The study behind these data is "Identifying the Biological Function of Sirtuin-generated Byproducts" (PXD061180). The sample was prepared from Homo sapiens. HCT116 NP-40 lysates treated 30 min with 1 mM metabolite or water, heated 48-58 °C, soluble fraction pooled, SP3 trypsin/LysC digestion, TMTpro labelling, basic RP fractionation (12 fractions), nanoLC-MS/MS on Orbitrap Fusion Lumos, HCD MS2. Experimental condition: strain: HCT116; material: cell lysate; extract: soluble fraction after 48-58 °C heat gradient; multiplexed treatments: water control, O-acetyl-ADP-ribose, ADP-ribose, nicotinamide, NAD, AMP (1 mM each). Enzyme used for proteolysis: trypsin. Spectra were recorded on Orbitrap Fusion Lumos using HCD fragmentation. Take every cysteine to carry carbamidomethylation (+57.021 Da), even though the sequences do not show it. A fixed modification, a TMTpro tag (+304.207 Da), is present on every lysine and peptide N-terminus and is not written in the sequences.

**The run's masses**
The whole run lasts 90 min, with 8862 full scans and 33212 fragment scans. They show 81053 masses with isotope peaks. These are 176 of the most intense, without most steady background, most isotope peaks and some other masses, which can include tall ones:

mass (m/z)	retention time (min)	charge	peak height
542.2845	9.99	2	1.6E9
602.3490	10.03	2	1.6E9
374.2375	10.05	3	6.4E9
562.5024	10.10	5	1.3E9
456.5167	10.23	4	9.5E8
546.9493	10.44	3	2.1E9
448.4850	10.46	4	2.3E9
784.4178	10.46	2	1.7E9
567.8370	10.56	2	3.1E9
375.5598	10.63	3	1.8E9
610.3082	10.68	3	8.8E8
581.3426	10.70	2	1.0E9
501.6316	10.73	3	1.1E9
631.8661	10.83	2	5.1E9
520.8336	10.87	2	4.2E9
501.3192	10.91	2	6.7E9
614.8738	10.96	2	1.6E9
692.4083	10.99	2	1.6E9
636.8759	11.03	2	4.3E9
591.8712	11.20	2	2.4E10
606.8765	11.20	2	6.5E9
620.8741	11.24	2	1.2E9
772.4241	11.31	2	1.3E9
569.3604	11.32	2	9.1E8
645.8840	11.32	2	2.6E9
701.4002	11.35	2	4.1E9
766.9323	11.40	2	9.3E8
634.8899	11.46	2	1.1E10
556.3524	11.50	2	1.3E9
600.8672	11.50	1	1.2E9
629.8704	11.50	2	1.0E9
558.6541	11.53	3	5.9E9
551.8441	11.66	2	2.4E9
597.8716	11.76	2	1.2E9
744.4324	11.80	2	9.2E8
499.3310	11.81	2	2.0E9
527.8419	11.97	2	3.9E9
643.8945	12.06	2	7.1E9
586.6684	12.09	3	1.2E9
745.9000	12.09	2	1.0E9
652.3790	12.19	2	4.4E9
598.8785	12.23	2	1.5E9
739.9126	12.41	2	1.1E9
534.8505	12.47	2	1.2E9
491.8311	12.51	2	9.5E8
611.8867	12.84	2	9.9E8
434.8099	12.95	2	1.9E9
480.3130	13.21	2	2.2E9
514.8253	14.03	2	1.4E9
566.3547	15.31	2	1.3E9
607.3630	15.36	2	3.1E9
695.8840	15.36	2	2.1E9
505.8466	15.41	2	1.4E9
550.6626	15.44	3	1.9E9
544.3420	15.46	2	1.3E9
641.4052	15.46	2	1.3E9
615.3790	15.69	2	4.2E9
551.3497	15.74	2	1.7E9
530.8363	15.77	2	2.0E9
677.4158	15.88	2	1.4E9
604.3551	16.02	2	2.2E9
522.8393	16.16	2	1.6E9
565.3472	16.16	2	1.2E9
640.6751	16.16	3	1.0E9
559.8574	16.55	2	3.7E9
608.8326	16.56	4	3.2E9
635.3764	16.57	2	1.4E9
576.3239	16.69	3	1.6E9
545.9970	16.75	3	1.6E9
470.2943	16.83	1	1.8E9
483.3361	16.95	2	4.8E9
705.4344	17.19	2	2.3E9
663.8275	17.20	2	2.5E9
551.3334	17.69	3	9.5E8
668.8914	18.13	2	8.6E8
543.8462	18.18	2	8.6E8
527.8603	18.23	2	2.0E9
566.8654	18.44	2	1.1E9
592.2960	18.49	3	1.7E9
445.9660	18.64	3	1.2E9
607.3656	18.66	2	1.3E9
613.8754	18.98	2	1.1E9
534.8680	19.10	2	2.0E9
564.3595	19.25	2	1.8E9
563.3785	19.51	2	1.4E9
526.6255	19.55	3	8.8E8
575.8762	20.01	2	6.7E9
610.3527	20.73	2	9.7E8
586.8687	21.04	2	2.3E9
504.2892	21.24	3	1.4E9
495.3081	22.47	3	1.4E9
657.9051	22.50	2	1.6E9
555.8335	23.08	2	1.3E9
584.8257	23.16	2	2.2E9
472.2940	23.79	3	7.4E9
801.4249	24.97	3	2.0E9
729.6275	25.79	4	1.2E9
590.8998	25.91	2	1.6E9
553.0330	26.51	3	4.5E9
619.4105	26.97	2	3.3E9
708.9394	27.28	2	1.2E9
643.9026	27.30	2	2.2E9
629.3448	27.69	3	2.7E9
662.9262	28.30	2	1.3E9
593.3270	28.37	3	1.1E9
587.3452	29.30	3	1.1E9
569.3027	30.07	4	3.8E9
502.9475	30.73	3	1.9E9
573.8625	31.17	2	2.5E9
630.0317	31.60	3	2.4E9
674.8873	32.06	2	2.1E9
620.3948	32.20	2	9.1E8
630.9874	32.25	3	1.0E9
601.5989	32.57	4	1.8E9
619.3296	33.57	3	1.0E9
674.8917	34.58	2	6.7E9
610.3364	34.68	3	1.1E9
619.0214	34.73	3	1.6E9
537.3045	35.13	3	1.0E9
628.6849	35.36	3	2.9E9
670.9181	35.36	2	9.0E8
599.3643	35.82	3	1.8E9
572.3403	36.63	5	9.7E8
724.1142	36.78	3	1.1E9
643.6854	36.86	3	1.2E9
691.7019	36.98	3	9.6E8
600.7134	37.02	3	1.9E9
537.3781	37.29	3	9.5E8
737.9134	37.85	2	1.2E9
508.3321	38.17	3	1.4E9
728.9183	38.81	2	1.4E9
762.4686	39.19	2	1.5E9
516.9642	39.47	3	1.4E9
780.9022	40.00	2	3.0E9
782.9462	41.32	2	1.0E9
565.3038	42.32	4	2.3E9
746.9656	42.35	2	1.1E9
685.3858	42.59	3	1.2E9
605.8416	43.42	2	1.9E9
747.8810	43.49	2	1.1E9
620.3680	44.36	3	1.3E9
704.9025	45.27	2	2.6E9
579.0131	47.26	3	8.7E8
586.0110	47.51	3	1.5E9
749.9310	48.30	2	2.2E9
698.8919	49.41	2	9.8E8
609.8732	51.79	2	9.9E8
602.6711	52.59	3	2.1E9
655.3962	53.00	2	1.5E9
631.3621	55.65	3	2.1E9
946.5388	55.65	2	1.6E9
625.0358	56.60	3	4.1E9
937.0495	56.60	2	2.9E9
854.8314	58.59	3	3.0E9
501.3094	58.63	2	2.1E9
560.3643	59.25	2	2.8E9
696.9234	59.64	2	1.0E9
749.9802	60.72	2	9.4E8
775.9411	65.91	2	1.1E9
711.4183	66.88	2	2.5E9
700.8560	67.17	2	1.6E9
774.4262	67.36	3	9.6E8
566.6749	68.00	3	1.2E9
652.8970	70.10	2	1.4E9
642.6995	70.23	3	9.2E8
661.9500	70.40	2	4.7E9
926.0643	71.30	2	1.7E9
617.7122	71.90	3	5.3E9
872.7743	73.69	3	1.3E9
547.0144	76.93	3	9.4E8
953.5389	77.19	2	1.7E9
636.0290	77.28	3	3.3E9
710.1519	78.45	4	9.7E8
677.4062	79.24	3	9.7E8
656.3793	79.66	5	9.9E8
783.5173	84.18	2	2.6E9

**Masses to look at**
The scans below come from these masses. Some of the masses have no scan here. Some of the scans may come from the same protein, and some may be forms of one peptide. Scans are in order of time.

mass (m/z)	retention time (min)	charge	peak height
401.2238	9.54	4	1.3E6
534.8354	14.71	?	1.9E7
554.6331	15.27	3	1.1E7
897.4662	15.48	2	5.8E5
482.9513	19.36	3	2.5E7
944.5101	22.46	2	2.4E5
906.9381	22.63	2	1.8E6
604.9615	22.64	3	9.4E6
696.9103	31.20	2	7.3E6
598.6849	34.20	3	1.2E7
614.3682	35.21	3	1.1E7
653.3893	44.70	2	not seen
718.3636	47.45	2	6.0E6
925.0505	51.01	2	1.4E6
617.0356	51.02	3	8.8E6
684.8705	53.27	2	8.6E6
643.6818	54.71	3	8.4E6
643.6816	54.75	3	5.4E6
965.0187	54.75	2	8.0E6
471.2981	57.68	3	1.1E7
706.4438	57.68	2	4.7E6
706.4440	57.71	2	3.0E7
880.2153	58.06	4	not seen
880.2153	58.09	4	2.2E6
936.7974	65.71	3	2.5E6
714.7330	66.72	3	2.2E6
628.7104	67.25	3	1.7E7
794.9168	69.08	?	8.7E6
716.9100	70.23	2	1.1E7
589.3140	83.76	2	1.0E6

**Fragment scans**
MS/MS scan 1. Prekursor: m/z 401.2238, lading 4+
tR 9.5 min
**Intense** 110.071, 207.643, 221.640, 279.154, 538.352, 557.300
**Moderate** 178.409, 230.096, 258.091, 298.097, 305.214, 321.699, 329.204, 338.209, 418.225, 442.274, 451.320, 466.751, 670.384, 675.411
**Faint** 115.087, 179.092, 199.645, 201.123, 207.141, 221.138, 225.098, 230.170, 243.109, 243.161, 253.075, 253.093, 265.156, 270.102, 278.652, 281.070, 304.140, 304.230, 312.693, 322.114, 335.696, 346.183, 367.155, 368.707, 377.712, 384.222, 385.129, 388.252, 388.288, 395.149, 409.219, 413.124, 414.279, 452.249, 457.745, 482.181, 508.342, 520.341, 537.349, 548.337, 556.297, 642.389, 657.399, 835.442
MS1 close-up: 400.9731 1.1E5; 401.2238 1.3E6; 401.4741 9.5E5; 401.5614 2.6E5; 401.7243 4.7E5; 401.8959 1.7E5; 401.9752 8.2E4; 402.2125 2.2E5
Labelled peaks:
- 451.320: y1
- 538.352: y2
- 675.411: y3
- 338.209: y3++
- 835.442: y4
- 418.225: y4++
- 466.751: y5++
- 442.274: b1
- 221.640: b1++
- 557.300: b2
- 279.154: b2++
- 670.384: b3
- 335.696: b3++
- 384.222: b4++
- 520.341: y2-H2O
- 657.399: y3-H2O
- 329.204: y3-H2O++
- 409.219: y4-H2O++
- 457.745: y5-H2O++
- 414.279: a1
- 642.389: a3
- 225.098: internal-HS
- 230.096: internal-PC-CO
- 258.091: internal-PC
- 270.102: internal-CH-CO
- 298.097: internal-CH
- 385.129: internal-CHS
- 395.149: internal-PCH
- 482.181: internal-PCHS
- 110.071: imm. H
- 305.214: intact tag
Likeliest peptide: HDIPCHSK - 0.99
From: Transcription initiation factor TFIID subunit 2 (TAF2, Q6P1X5)

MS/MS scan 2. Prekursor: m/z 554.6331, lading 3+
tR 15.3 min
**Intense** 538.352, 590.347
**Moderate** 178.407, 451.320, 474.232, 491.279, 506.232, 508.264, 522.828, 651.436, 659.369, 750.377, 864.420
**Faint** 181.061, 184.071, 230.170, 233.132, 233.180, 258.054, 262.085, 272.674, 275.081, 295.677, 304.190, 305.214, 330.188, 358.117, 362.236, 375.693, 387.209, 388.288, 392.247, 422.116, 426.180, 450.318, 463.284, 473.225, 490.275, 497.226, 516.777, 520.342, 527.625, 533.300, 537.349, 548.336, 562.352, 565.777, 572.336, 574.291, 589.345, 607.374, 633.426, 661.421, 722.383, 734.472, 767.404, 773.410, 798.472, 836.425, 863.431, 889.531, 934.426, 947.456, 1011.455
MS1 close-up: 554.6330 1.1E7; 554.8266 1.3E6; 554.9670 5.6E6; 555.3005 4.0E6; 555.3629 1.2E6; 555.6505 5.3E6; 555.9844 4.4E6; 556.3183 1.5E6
Labelled peaks:
- 451.320: y1
- 538.352: y2
- 651.436: y3
- 798.472: y4
- 362.236: b1
- 491.279: b2
- 590.347: b3
- 750.377: b4
- 864.420: b5
- 1011.455: b6
- 520.342: y2-H2O
- 633.426: y3-H2O
- 734.472: y4-CH4SO
- 572.336: b3-H2O
- 947.456: b6-CH4SO
- 463.284: a2
- 562.352: a3
- 722.383: a4
- 836.425: a5
- 533.300: precursor-CH4SO+++
- 262.085: internal-NM(ox)
- 275.081: internal-CN
- 422.116: internal-CNM(ox)
- 305.214: intact tag
Likeliest peptide: GEVCNM(ox)ISK - 0.99
From: Centromere/kinetochore protein zw10 homolog (ZW10, O43264)

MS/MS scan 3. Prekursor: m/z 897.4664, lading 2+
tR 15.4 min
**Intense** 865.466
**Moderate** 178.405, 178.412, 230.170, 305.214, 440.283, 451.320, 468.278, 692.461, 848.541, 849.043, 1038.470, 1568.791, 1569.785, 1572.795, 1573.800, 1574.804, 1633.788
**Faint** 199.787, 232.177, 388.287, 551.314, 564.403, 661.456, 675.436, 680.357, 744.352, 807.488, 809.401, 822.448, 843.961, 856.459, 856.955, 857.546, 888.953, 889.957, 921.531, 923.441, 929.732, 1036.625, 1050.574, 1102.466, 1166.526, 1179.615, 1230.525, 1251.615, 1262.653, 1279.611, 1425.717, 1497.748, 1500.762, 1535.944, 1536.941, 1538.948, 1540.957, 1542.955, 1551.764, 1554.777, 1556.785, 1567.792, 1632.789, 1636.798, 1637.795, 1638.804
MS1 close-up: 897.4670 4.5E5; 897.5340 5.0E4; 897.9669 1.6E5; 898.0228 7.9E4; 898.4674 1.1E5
Labelled peaks:
- 451.320: y1
- 564.403: y2
- 692.461: y3
- 807.488: y4
- 921.531: y5
- 1050.574: y6
- 1179.615: y7
- 468.278: b1
- 744.352: b3
- 1102.466: b6
- 1230.525: b7
- 675.436: y3-NH3
- 1262.653: y8-CH4SO
- 551.314: b2-CH4SO
- 680.357: b3-CH4SO
- 809.401: b4-CH4SO
- 923.441: b5-CH4SO
- 1038.470: b6-CH4SO
- 1166.526: b7-CH4SO
- 1279.611: b8-CH4SO
- 440.283: a1
- 865.466: precursor-CH4SO++
- 888.953: precursor-NH3++
- 305.214: intact tag
Likeliest peptide: YM(ox)EENDQLK - 0.99
From: B-cell receptor-associated protein 31 (BCAP31, P51572)

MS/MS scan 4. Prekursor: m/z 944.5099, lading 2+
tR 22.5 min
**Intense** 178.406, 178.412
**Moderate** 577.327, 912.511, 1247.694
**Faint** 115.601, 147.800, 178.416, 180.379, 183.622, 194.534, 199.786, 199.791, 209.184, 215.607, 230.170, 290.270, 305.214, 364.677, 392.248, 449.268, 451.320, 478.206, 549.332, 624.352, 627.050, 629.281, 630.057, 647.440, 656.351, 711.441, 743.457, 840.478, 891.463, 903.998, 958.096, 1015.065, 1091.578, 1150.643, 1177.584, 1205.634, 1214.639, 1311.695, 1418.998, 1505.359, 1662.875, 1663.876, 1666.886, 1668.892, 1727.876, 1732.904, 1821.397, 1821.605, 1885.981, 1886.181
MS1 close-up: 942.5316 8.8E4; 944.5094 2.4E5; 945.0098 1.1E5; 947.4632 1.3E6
Labelled peaks:
- 451.320: y1
- 711.441: y3
- 840.478: y4
- 1214.639: y7
- 1311.695: y8
- 656.351: y8++
- 392.248: b1
- 449.268: b2
- 577.327: b3
- 1177.584: b8
- 647.440: y3-CH4SO
- 1150.643: y7-CH4SO
- 1247.694: y8-CH4SO
- 624.352: y8-CH4SO++
- 549.332: a3
- 912.511: precursor-CH4SO++
- 305.214: intact tag
Likeliest peptide: SGQPPNYEM(ox)LK - 0.99
From: Interferon-induced transmembrane protein 2 (IFITM2, Q01629) (or a close relative)

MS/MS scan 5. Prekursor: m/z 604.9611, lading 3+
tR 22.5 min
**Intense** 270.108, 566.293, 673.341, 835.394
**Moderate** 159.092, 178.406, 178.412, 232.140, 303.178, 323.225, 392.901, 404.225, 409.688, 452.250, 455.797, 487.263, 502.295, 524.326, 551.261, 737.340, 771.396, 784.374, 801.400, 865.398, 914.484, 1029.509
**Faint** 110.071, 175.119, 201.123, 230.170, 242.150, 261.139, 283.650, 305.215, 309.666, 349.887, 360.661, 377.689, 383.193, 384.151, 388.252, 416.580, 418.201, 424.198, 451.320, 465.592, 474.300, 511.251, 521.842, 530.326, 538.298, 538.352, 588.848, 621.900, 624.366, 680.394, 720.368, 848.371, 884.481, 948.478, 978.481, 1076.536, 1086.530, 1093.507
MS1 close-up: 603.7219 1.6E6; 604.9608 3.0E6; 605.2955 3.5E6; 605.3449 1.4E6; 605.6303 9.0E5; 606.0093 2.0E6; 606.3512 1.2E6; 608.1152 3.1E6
Labelled peaks:
- 175.119: y1
- 232.140: y2
- 303.178: y3
- 404.225: y4
- 551.261: y5
- 737.340: y6
- 865.398: y7
- 978.481: y8
- 1093.507: y9
- 452.250: b1
- 566.293: b2
- 720.368: b4
- 835.394: b5
- 948.478: b6
- 1076.536: b7
- 487.263: y5-CH4SO
- 673.341: y6-CH4SO
- 360.661: y6-NH3++
- 801.400: y7-CH4SO
- 848.371: y7-NH3
- 424.198: y7-H2O++
- 914.484: y8-CH4SO
- 1029.509: y9-CH4SO
- 1086.530: y10-CH4SO
- 502.295: b2-CH4SO
- 771.396: b5-CH4SO
- 884.481: b6-CH4SO
- 538.298: a2
- 242.150: internal-LQ
- 270.108: internal-PGD
- 383.193: internal-PGDL
- 384.151: internal-NPGD
- 511.251: internal-PGDLQ
- 159.092: imm. W
- 305.215: intact tag
Likeliest peptide: M(ox)NPGDLQWM(ox)TAGR - 0.99
From: Pirin (PIR, O00625)

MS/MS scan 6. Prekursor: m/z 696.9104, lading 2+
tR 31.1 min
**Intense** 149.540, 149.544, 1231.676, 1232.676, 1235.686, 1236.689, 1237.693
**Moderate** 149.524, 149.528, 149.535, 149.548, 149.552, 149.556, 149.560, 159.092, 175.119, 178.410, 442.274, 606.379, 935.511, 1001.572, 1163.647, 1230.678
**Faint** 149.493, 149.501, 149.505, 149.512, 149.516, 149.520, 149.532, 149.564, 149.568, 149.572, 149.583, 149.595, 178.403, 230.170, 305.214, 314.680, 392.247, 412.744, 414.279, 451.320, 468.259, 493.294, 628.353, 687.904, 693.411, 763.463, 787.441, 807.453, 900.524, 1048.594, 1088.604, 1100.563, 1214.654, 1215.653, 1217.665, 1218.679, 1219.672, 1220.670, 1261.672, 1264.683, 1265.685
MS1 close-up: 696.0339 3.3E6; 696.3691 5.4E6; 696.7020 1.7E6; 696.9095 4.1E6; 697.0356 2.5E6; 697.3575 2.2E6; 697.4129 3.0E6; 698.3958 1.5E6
Labelled peaks:
- 175.119: y1
- 787.441: y7
- 900.524: y8
- 1001.572: y9
- 392.247: b1
- 493.294: b2
- 606.379: b3
- 693.411: b4
- 807.453: b5
- 935.511: b6
- 1048.594: b7
- 687.904: precursor-H2O++
- 305.214: intact tag
Likeliest peptide: STLSNQLLGR - 0.90
From: GTPase Era, mitochondrial (ERAL1, O75616)

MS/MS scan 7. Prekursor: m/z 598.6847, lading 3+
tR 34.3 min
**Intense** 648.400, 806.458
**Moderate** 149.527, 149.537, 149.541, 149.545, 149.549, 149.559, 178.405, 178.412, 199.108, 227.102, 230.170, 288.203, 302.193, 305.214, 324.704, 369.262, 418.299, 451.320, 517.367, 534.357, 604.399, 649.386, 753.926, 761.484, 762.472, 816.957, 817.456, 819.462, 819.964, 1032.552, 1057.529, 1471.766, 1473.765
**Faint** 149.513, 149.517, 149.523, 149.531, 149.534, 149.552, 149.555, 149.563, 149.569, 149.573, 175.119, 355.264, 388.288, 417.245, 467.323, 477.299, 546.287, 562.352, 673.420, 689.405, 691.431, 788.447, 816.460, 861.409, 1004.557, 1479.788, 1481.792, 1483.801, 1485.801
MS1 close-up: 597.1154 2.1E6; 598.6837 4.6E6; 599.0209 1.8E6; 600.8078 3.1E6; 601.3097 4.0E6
Labelled peaks:
- 175.119: y1
- 288.203: y2
- 417.245: y3
- 546.287: y4
- 861.409: y6
- 1057.529: y8
- 369.262: b1++
- 467.323: b3++
- 689.405: b6++
- 753.926: b7++
- 305.214: intact tag
Likeliest peptide: KPVWEEELR - 0.90
From: Junctional cadherin 5-associated protein (JCAD, Q9P266)

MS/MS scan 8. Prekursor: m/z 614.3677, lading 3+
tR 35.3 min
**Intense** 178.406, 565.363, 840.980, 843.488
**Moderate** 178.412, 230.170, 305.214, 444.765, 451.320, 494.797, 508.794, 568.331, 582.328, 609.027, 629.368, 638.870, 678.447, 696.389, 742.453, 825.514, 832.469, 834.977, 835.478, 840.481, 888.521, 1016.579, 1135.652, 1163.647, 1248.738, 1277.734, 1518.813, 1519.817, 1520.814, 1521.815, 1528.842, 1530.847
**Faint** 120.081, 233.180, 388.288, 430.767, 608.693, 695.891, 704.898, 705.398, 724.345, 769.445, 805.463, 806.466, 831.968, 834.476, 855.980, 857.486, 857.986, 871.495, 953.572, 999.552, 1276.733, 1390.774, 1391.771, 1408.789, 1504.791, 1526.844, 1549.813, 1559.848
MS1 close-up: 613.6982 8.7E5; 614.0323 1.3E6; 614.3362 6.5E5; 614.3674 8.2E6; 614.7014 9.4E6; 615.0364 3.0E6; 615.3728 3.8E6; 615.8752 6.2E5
Labelled peaks:
- 451.320: y1
- 565.363: y2
- 678.447: y3
- 825.514: y4
- 953.572: y5
- 888.521: b5
- 444.765: b5++
- 1016.579: b6
- 508.794: b6++
- 1163.647: b7
- 582.328: b7++
- 1276.733: b8
- 638.870: b8++
- 1390.774: b9
- 695.891: b9++
- 629.368: b3-NH3
- 742.453: b4-NH3
- 871.495: b5-NH3
- 999.552: b6-NH3
- 1135.652: a7
- 1248.738: a8
- 608.693: precursor-NH3+++
- 120.081: imm. F
- 305.214: intact tag
- 609.027: precursor-NH3+++ isotope
- 696.389: b9++ isotope
- 1277.734: b8 isotope
- 1391.771: b9 isotope
Likeliest peptide: RQGLEQFINK - 0.99
From: Sorting nexin-12 (SNX12, Q9UMY4)

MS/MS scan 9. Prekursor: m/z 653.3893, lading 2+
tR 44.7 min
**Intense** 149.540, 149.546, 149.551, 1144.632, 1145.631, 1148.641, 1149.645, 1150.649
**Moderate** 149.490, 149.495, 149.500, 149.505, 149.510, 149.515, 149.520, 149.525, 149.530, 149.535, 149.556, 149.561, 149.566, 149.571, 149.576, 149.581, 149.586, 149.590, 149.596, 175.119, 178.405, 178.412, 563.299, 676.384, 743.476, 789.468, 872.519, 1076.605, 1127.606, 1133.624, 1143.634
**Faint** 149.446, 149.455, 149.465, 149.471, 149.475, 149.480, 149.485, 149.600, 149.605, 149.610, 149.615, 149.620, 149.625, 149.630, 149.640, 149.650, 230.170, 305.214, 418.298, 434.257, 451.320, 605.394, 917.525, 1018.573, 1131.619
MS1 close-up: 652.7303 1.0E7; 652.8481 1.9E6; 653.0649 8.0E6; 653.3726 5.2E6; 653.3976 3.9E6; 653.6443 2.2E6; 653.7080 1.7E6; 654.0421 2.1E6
Labelled peaks:
- 175.119: y1
- 743.476: y6
- 872.519: y7
- 434.257: b1
- 563.299: b2
- 676.384: b3
- 789.468: b4
- 917.525: b5
- 1018.573: b6
- 305.214: intact tag
Likeliest peptide: EELLQTLR - 0.90
From: Cytoplasmic tRNA 2-thiolation protein 2 (CTU2, Q2VPK5)

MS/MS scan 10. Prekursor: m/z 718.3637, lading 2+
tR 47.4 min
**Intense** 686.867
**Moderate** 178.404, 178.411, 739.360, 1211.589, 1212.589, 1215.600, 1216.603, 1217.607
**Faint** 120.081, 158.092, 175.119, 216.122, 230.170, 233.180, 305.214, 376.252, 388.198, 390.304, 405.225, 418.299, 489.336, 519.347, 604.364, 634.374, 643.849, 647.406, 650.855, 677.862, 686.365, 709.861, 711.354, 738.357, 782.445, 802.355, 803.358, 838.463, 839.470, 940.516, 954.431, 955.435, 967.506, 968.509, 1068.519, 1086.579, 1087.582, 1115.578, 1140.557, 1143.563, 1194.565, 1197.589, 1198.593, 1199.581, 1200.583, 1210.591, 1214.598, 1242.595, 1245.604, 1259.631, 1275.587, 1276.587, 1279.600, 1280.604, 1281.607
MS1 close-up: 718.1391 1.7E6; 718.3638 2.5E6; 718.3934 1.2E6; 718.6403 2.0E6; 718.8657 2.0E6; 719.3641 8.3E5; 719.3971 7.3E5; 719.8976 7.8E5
Labelled peaks:
- 175.119: y1
- 802.355: y6
- 418.299: b1
- 519.347: b2
- 634.374: b3
- 838.463: b5
- 967.506: b6
- 158.092: y1-NH3
- 405.225: y3-CH4SO
- 738.357: y6-CH4SO
- 954.431: y8-CH4SO
- 390.304: a1
- 686.365: precursor-CH4SO++
- 120.081: imm. F
- 305.214: intact tag
Likeliest peptide: ITDFGEFM(ox)R - 0.90
From: Integrator complex subunit 13 (INTS13, Q9NVM9)

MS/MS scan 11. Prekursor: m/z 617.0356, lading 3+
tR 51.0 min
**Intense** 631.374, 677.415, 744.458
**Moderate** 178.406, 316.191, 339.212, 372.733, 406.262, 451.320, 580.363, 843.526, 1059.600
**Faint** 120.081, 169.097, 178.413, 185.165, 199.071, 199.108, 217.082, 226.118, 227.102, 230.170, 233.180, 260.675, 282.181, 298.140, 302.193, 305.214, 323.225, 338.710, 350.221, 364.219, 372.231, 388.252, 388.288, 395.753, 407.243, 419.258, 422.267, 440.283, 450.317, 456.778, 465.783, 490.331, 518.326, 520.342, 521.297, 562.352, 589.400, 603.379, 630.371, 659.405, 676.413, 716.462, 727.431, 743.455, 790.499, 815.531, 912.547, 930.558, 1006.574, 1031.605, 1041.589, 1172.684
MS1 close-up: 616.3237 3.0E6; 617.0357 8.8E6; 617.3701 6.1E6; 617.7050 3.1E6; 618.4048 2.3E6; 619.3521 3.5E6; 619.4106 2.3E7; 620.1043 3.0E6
Labelled peaks:
- 451.320: y1
- 580.363: y2
- 677.415: y3
- 339.212: y3++
- 790.499: y4
- 395.753: y4++
- 1006.574: y6
- 406.262: b1
- 631.374: b3
- 744.458: b4
- 843.526: b5
- 930.558: b6
- 1059.600: b7
- 1172.684: b8
- 562.352: y2-H2O
- 659.405: y3-H2O
- 727.431: b4-NH3
- 912.547: b6-H2O
- 1041.589: b7-H2O
- 603.379: a3
- 716.462: a4
- 815.531: a5
- 1031.605: a7
- 199.071: internal-SE-H2O
- 199.108: internal-PE-CO
- 217.082: internal-SE
- 226.118: internal-PQ
- 227.102: internal-PE
- 305.214: intact tag
Likeliest peptide: TPQLVSEIPEK - 0.99
From: X-linked retinitis pigmentosa GTPase regulator (RPGR, Q92834)

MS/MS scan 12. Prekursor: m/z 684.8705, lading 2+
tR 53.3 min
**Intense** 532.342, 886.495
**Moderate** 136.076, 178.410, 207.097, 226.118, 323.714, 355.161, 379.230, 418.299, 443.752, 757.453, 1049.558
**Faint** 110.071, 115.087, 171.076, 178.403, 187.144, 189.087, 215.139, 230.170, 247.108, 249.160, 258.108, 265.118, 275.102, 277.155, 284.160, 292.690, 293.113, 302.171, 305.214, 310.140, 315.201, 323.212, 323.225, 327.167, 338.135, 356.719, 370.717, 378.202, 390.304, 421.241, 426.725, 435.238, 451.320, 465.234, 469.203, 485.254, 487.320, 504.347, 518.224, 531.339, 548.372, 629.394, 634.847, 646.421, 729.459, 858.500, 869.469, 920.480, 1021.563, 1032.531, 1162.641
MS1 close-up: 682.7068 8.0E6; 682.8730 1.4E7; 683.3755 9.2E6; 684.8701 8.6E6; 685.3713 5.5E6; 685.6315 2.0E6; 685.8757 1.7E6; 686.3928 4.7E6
Labelled peaks:
- 207.097: y2
- 418.299: b1
- 532.342: b2
- 629.394: b3
- 757.453: b4
- 886.495: b5
- 1049.558: b6
- 1162.641: b7
- 189.087: y2-H2O
- 302.171: y3-H2O
- 465.234: y4-H2O
- 869.469: b5-NH3
- 1032.531: b6-NH3
- 390.304: a1
- 504.347: a2
- 729.459: a4
- 858.500: a5
- 1021.563: a6
- 187.144: internal-LT-CO
- 215.139: internal-LT
- 226.118: internal-PQ
- 249.160: internal-YL-CO
- 258.108: internal-QE
- 265.118: internal-EY-CO
- 275.102: internal-EY-H2O
- 277.155: internal-YL
- 293.113: internal-EY
- 355.161: internal-PQE
- 378.202: internal-YLT
- 469.203: internal-NPQE
- 518.224: internal-PQEY
- 136.076: imm. Y
- 305.214: intact tag
Likeliest peptide: LNPQEYLTS - 0.99
From: SWI/SNF complex subunit SMARCC2 (SMARCC2, Q8TAQ2) (or a close relative)

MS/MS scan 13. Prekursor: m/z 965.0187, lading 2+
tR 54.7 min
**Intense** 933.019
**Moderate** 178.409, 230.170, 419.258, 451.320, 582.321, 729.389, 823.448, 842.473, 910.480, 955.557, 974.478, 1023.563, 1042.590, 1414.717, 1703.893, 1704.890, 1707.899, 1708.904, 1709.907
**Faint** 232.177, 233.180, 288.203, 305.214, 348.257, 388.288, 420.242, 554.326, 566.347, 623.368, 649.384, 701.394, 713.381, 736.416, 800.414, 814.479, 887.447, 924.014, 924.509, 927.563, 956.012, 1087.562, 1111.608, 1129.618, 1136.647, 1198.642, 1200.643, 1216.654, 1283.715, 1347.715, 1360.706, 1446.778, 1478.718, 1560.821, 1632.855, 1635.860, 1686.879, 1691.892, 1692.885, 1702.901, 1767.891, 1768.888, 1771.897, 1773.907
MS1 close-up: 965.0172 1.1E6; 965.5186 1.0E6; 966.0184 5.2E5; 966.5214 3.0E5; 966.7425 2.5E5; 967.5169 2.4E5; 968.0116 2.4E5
Labelled peaks:
- 451.320: y1
- 566.347: y2
- 713.381: y3
- 800.414: y4
- 887.447: y5
- 974.478: y6
- 1087.562: y7
- 1200.643: y8
- 1347.715: y9
- 419.258: b1
- 582.321: b2
- 729.389: b3
- 842.473: b4
- 955.557: b5
- 1042.590: b6
- 1129.618: b7
- 1216.654: b8
- 1478.718: b10
- 649.384: y3-CH4SO
- 736.416: y4-CH4SO
- 823.448: y5-CH4SO
- 910.480: y6-CH4SO
- 1023.563: y7-CH4SO
- 1136.647: y8-CH4SO
- 1283.715: y9-CH4SO
- 1446.778: y10-CH4SO
- 1111.608: b7-H2O
- 1198.642: b8-H2O
- 1414.717: b10-CH4SO
- 554.326: a2
- 701.394: a3
- 814.479: a4
- 927.563: a5
- 933.019: precursor-CH4SO++
- 956.012: precursor-H2O++
- 305.214: intact tag
Likeliest peptide: NYFLLSSSM(ox)DK - 0.99
From: WD repeat-containing protein 44 (WDR44, Q5JSH3)

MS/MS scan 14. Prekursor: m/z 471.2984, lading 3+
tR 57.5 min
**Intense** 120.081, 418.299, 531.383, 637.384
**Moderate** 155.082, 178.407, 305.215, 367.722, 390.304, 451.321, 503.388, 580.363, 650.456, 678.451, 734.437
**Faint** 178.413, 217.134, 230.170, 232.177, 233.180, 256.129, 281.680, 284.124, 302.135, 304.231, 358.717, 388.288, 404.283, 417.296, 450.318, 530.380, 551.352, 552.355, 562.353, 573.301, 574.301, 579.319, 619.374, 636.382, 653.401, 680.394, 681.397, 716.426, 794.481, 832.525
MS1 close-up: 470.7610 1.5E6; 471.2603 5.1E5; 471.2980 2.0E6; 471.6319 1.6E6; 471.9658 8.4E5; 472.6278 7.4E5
Labelled peaks:
- 451.321: y1
- 580.363: y2
- 637.384: y3
- 734.437: y4
- 367.722: y4++
- 418.299: b1
- 531.383: b2
- 678.451: b3
- 832.525: b5
- 562.353: y2-H2O
- 281.680: y2-H2O++
- 619.374: y3-H2O
- 716.426: y4-H2O
- 358.717: y4-H2O++
- 390.304: a1
- 503.388: a2
- 650.456: a3
- 155.082: internal-PG
- 284.124: internal-PGE
- 120.081: imm. F
- 305.215: intact tag
Likeliest peptide: LIFPGEK - 0.99
From: Cytoplasmic tRNA 2-thiolation protein 2 (CTU2, Q2VPK5)

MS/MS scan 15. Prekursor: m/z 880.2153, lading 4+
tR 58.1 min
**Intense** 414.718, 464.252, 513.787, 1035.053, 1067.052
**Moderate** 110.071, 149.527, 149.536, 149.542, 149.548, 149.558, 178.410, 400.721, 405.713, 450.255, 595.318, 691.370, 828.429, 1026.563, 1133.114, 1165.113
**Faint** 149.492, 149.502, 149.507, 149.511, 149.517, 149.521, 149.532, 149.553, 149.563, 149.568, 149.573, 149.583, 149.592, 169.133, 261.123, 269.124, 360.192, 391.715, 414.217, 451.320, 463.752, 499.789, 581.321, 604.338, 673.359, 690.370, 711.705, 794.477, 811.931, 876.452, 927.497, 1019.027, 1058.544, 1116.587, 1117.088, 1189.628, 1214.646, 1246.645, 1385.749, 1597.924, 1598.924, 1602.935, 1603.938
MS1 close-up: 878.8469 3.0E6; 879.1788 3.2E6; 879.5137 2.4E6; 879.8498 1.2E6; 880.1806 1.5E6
Labelled peaks:
- 451.320: y1
- 794.477: y4
- 811.931: y10++
- 876.452: y11++
- 1067.052: y15++
- 711.705: y15+++
- 1116.587: y16++
- 1165.113: y17++
- 1246.645: y18++
- 604.338: b3
- 691.370: b4
- 828.429: b5
- 414.718: b5++
- 927.497: b6
- 464.252: b6++
- 1026.563: b7
- 513.787: b7++
- 1189.628: b8
- 595.318: b8++
- 1385.749: b10
- 1035.053: y15-CH4SO++
- 1058.544: y15-NH3++
- 1133.114: y17-CH4SO++
- 1214.646: y18-CH4SO++
- 673.359: b4-H2O
- 405.713: b5-H2O++
- 261.123: internal-YP
- 269.124: internal-PGN
- 360.192: internal-VYP
- 110.071: imm. H
- 1117.088: y16++ isotope
Likeliest peptide: NNASHVVYPVPGNLEEEEWVRPVM(ox)K - 0.99
From: SWI/SNF complex subunit SMARCC2 (SMARCC2, Q8TAQ2)

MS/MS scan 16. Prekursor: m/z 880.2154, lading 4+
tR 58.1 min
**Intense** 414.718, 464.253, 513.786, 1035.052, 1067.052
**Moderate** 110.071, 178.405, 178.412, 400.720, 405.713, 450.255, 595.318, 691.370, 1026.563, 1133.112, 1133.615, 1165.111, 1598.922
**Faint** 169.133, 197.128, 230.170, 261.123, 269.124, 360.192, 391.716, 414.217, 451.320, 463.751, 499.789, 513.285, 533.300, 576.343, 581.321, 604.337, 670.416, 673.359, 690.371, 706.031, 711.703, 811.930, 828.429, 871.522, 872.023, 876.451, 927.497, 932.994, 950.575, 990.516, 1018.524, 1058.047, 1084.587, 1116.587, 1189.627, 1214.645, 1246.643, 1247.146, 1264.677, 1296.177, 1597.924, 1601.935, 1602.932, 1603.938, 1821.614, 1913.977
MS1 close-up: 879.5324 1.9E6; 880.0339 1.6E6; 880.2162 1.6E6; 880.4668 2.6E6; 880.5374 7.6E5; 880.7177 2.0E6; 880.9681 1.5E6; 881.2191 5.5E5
Same precursor as scan 15 and at about the same time. Recurring here: scan 15's y1, y10++, y11++, y15++, y15+++, y16++, y17++ and y18++.
Labelled peaks:
- 451.320: y1
- 950.575: y5
- 811.930: y10++
- 876.451: y11++
- 932.994: y12++
- 1018.524: y14++
- 1067.052: y15++
- 711.703: y15+++
- 1116.587: y16++
- 1165.111: y17++
- 1246.643: y18++
- 1296.177: y19++
- 533.300: b2
- 604.337: b3
- 691.370: b4
- 828.429: b5
- 414.718: b5++
- 927.497: b6
- 464.253: b6++
- 1026.563: b7
- 513.786: b7++
- 1189.627: b8
- 595.318: b8++
- 1035.052: y15-CH4SO++
- 1058.047: y15-H2O++
- 1084.587: y16-CH4SO++
- 1133.112: y17-CH4SO++
- 1214.645: y18-CH4SO++
- 673.359: b4-H2O
- 405.713: b5-H2O++
- 576.343: a3
- 169.133: internal-PV-CO
- 197.128: internal-PV
- 261.123: internal-YP
- 269.124: internal-PGN
- 360.192: internal-VYP
- 110.071: imm. H
- 1133.615: y17-CH4SO++ isotope
- 1247.146: y18++ isotope
Likeliest peptide: NNASHVVYPVPGNLEEEEWVRPVM(ox)K - 0.99
From: SWI/SNF complex subunit SMARCC2 (SMARCC2, Q8TAQ2)

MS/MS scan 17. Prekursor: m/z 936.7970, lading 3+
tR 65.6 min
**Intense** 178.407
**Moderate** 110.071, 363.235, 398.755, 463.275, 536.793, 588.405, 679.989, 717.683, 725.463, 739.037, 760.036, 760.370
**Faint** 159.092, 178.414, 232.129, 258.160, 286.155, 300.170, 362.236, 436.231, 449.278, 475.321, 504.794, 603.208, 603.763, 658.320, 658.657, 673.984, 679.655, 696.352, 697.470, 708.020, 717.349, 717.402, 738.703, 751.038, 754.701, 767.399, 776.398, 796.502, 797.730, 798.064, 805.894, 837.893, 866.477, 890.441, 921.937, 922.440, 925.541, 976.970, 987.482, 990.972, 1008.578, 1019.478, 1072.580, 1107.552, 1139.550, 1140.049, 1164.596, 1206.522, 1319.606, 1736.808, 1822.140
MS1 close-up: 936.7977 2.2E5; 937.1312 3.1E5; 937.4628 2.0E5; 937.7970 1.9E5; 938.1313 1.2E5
Labelled peaks:
- 232.129: y2
- 1736.808: y15
- 362.236: b1
- 475.321: b2
- 588.405: b3
- 725.463: b4
- 363.235: b4++
- 796.502: b5
- 398.755: b5++
- 925.541: b6
- 463.275: b6++
- 1072.580: b7
- 536.793: b7++
- 837.893: b12++
- 921.937: b14++
- 1139.550: b18++
- 1008.578: b7-CH4SO
- 697.470: a4
- 436.231: internal-HGLQ
- 603.208: internal-PCSEE
- 110.071: imm. H
- 159.092: imm. W
- 922.440: b14++ isotope
- 1140.049: b18++ isotope
Likeliest peptide: GILHAEM(ox)PCSEEPAHGLQLWVN - 0.99
From: Pirin (PIR, O00625)

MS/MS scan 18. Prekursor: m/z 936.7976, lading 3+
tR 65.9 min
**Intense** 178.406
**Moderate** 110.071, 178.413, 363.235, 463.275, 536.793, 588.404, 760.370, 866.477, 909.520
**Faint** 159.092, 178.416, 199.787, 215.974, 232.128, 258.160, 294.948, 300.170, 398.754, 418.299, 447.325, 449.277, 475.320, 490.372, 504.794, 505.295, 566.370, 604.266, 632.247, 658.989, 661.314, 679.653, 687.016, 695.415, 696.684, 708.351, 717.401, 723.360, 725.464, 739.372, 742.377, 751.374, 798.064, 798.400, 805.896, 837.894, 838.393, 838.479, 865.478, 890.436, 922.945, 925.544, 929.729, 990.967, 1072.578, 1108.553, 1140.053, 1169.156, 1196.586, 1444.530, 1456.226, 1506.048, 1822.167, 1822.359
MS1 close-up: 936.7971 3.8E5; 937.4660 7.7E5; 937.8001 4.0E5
Same precursor as scan 17 and at about the same time. The peaks in common include scan 17's b4++, b5++, b6, b6++, b7, b7++, b12++ and y2.
Labelled peaks:
- 232.128: y2
- 475.320: b2
- 588.404: b3
- 725.464: b4
- 363.235: b4++
- 398.754: b5++
- 925.544: b6
- 463.275: b6++
- 1072.578: b7
- 536.793: b7++
- 837.894: b12++
- 447.325: a2
- 110.071: imm. H
- 159.092: imm. W
- 838.393: b12++ isotope
Likeliest peptide: GILHAEM(ox)PCSEEPAHGLQLWVN - 0.90
From: Pirin (PIR, O00625)

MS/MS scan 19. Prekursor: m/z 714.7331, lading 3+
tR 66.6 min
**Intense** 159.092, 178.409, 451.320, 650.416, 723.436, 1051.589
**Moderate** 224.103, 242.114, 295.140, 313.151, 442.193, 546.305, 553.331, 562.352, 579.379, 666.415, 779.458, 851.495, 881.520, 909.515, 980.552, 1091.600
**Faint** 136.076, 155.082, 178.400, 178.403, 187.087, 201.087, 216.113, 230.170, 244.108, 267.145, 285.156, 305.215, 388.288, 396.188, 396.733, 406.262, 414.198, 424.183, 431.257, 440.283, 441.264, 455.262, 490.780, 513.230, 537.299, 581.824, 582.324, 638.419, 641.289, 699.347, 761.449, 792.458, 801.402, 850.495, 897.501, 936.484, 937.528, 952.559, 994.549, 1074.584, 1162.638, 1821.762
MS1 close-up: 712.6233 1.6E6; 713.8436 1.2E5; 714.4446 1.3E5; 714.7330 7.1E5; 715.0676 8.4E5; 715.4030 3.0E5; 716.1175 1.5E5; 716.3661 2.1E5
Labelled peaks:
- 451.320: y1
- 579.379: y2
- 650.416: y3
- 779.458: y4
- 850.495: y5
- 937.528: y6
- 994.549: y7
- 1091.600: y8
- 546.305: y8++
- 1162.638: y9
- 581.824: y9++
- 406.262: b1
- 553.331: b2
- 666.415: b3
- 723.436: b4
- 909.515: b5
- 980.552: b6
- 1051.589: b7
- 562.352: y2-NH3
- 761.449: y4-H2O
- 1074.584: y8-NH3
- 537.299: y8-H2O++
- 638.419: a3
- 881.520: a5
- 952.559: a6
- 155.082: internal-PG
- 201.087: internal-AE
- 216.113: internal-GW-CO
- 224.103: internal-PGS-H2O
- 242.114: internal-PGS
- 244.108: internal-GW
- 313.151: internal-APGS
- 442.193: internal-PGSAE
- 513.230: internal-PGSAEA
- 159.092: imm. W
- 305.215: intact tag
- 582.324: y9++ isotope
Likeliest peptide: TFLGWAAPGSAEAQK - 0.99
From: Ral guanine nucleotide dissociation stimulator-like 3 (RGL3, Q3MIN7)

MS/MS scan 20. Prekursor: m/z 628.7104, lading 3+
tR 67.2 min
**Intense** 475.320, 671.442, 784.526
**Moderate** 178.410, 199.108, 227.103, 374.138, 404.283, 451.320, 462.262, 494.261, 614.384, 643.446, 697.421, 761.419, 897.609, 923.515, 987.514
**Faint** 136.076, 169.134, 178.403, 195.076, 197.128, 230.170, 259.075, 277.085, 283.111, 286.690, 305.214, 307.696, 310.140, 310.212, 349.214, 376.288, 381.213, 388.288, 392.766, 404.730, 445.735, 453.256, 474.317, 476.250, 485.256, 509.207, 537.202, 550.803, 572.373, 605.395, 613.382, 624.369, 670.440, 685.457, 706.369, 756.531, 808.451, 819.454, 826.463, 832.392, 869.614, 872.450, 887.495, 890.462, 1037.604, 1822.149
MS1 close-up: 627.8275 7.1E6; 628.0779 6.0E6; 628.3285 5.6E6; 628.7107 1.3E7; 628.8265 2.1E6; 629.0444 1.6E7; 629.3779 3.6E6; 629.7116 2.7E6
Labelled peaks: none
Likeliest peptide: not identified

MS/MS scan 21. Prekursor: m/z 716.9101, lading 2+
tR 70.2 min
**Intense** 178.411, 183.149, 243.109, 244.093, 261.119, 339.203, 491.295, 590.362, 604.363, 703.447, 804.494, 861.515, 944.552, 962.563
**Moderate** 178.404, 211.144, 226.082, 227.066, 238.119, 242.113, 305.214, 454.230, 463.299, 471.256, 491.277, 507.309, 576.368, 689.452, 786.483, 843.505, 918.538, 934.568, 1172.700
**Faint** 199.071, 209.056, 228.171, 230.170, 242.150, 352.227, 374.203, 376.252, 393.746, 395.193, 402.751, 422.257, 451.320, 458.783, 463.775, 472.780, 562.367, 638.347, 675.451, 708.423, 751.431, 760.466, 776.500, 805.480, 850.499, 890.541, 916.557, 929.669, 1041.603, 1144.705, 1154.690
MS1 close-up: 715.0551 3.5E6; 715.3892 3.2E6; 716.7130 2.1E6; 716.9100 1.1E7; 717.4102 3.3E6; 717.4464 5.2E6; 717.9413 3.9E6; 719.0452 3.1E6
Labelled peaks:
- 261.119: y2
- 374.203: y3
- 471.256: y4
- 491.295: b1
- 590.362: b2
- 703.447: b3
- 804.494: b4
- 861.515: b5
- 962.563: b6
- 1172.700: b8
- 243.109: y2-H2O
- 244.093: y2-NH3
- 454.230: y4-NH3
- 786.483: b4-H2O
- 843.505: b5-H2O
- 944.552: b6-H2O
- 1041.603: b7-H2O
- 1154.690: b8-H2O
- 463.299: a1
- 562.367: a2
- 675.451: a3
- 776.500: a4
- 934.568: a6
- 1144.705: a8
- 183.149: internal-PI-CO
- 211.144: internal-PI
- 242.150: internal-IQ
- 339.203: internal-PIQ
- 305.214: intact tag
Likeliest peptide: WVLTGTPIQN - 0.99
From: Helicase-like transcription factor (HLTF, Q14527)

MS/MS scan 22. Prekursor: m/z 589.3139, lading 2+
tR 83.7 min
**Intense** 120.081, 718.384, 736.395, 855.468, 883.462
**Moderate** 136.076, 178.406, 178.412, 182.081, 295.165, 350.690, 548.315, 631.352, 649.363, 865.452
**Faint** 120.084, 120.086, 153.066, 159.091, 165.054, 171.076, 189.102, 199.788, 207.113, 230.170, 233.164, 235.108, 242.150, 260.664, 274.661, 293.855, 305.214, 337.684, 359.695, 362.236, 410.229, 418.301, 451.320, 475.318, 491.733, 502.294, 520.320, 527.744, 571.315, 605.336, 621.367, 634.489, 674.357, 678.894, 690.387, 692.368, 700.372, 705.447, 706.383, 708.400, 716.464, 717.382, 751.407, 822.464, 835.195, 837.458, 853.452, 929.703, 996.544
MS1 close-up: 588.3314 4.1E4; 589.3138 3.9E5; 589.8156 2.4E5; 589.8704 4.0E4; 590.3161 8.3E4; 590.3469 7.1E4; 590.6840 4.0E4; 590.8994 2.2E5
Labelled peaks:
- 182.081: y1
- 295.165: y2
- 362.236: b1
- 548.315: b2
- 649.363: b3
- 736.395: b4
- 883.462: b5
- 996.544: b6
- 631.352: b3-H2O
- 718.384: b4-H2O
- 865.452: b5-H2O
- 520.320: a2
- 621.367: a3
- 708.400: a4
- 855.468: a5
- 207.113: internal-SF-CO
- 235.108: internal-SF
- 120.081: imm. F
- 136.076: imm. Y
- 159.091: imm. W
- 305.214: intact tag
Likeliest peptide: GWTSFIY - 0.99
From: Pirin (PIR, O00625)

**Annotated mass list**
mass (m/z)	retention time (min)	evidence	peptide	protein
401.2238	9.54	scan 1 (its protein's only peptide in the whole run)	HDIPCHSK	TAF2 (rests on one peptide)
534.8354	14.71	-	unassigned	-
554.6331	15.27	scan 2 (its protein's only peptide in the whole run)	GEVCNM(ox)ISK	ZW10 (rests on one peptide)
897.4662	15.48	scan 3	YM(ox)EENDQLK	BCAP31
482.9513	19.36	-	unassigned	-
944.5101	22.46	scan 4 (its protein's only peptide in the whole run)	SGQPPNYEM(ox)LK	IFITM2 (or a close relative) (rests on one peptide)
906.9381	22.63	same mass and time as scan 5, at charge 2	M(ox)NPGDLQWM(ox)TAGR	PIR
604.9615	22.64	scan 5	M(ox)NPGDLQWM(ox)TAGR	PIR
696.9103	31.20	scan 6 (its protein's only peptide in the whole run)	STLSNQLLGR	ERAL1 (rests on one peptide)
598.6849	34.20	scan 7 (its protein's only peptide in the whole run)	KPVWEEELR	JCAD (rests on one peptide)
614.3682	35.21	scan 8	RQGLEQFINK	SNX12
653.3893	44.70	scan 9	EELLQTLR	CTU2
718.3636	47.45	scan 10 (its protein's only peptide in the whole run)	ITDFGEFM(ox)R	INTS13 (rests on one peptide)
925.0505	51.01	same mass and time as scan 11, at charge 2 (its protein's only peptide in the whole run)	TPQLVSEIPEK	RPGR (rests on one peptide)
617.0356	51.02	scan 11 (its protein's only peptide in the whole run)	TPQLVSEIPEK	RPGR (rests on one peptide)
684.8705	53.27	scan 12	LNPQEYLTS	SMARCC2 (or a close relative)
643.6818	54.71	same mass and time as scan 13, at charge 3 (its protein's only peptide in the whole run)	NYFLLSSSM(ox)DK	WDR44 (rests on one peptide)
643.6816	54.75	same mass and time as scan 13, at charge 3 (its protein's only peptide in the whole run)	NYFLLSSSM(ox)DK	WDR44 (rests on one peptide)
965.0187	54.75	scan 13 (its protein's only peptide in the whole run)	NYFLLSSSM(ox)DK	WDR44 (rests on one peptide)
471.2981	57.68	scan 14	LIFPGEK	CTU2
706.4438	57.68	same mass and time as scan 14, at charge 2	LIFPGEK	CTU2
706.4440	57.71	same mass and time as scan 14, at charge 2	LIFPGEK	CTU2
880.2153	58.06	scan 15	NNASHVVYPVPGNLEEEEWVRPVM(ox)K	SMARCC2
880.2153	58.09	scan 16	NNASHVVYPVPGNLEEEEWVRPVM(ox)K	SMARCC2
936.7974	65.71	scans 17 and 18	GILHAEM(ox)PCSEEPAHGLQLWVN	PIR
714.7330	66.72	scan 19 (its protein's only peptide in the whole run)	TFLGWAAPGSAEAQK	RGL3 (rests on one peptide)
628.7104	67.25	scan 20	unassigned	-
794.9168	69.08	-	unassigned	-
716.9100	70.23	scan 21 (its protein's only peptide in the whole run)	WVLTGTPIQN	HLTF (rests on one peptide)
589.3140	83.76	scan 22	GWTSFIY	PIR

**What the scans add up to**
- Scans 5, 17, 18 and 22: 3 peptides of Pirin (PIR, O00625). These scans cover residues 85-119 and 189-195 of its 290 residues.
- Scans 9 and 14: 2 peptides of Cytoplasmic tRNA 2-thiolation protein 2 (CTU2, Q2VPK5). These scans cover residues 68-74 and 239-246 of its 515 residues.
- Scans 12, 15 and 16: 2 peptides of SWI/SNF complex subunit SMARCC2 (SMARCC2, Q8TAQ2). These scans cover residues 172-196 and 475-483 of its 1214 residues. 1 of the peptides could also come from a close relative.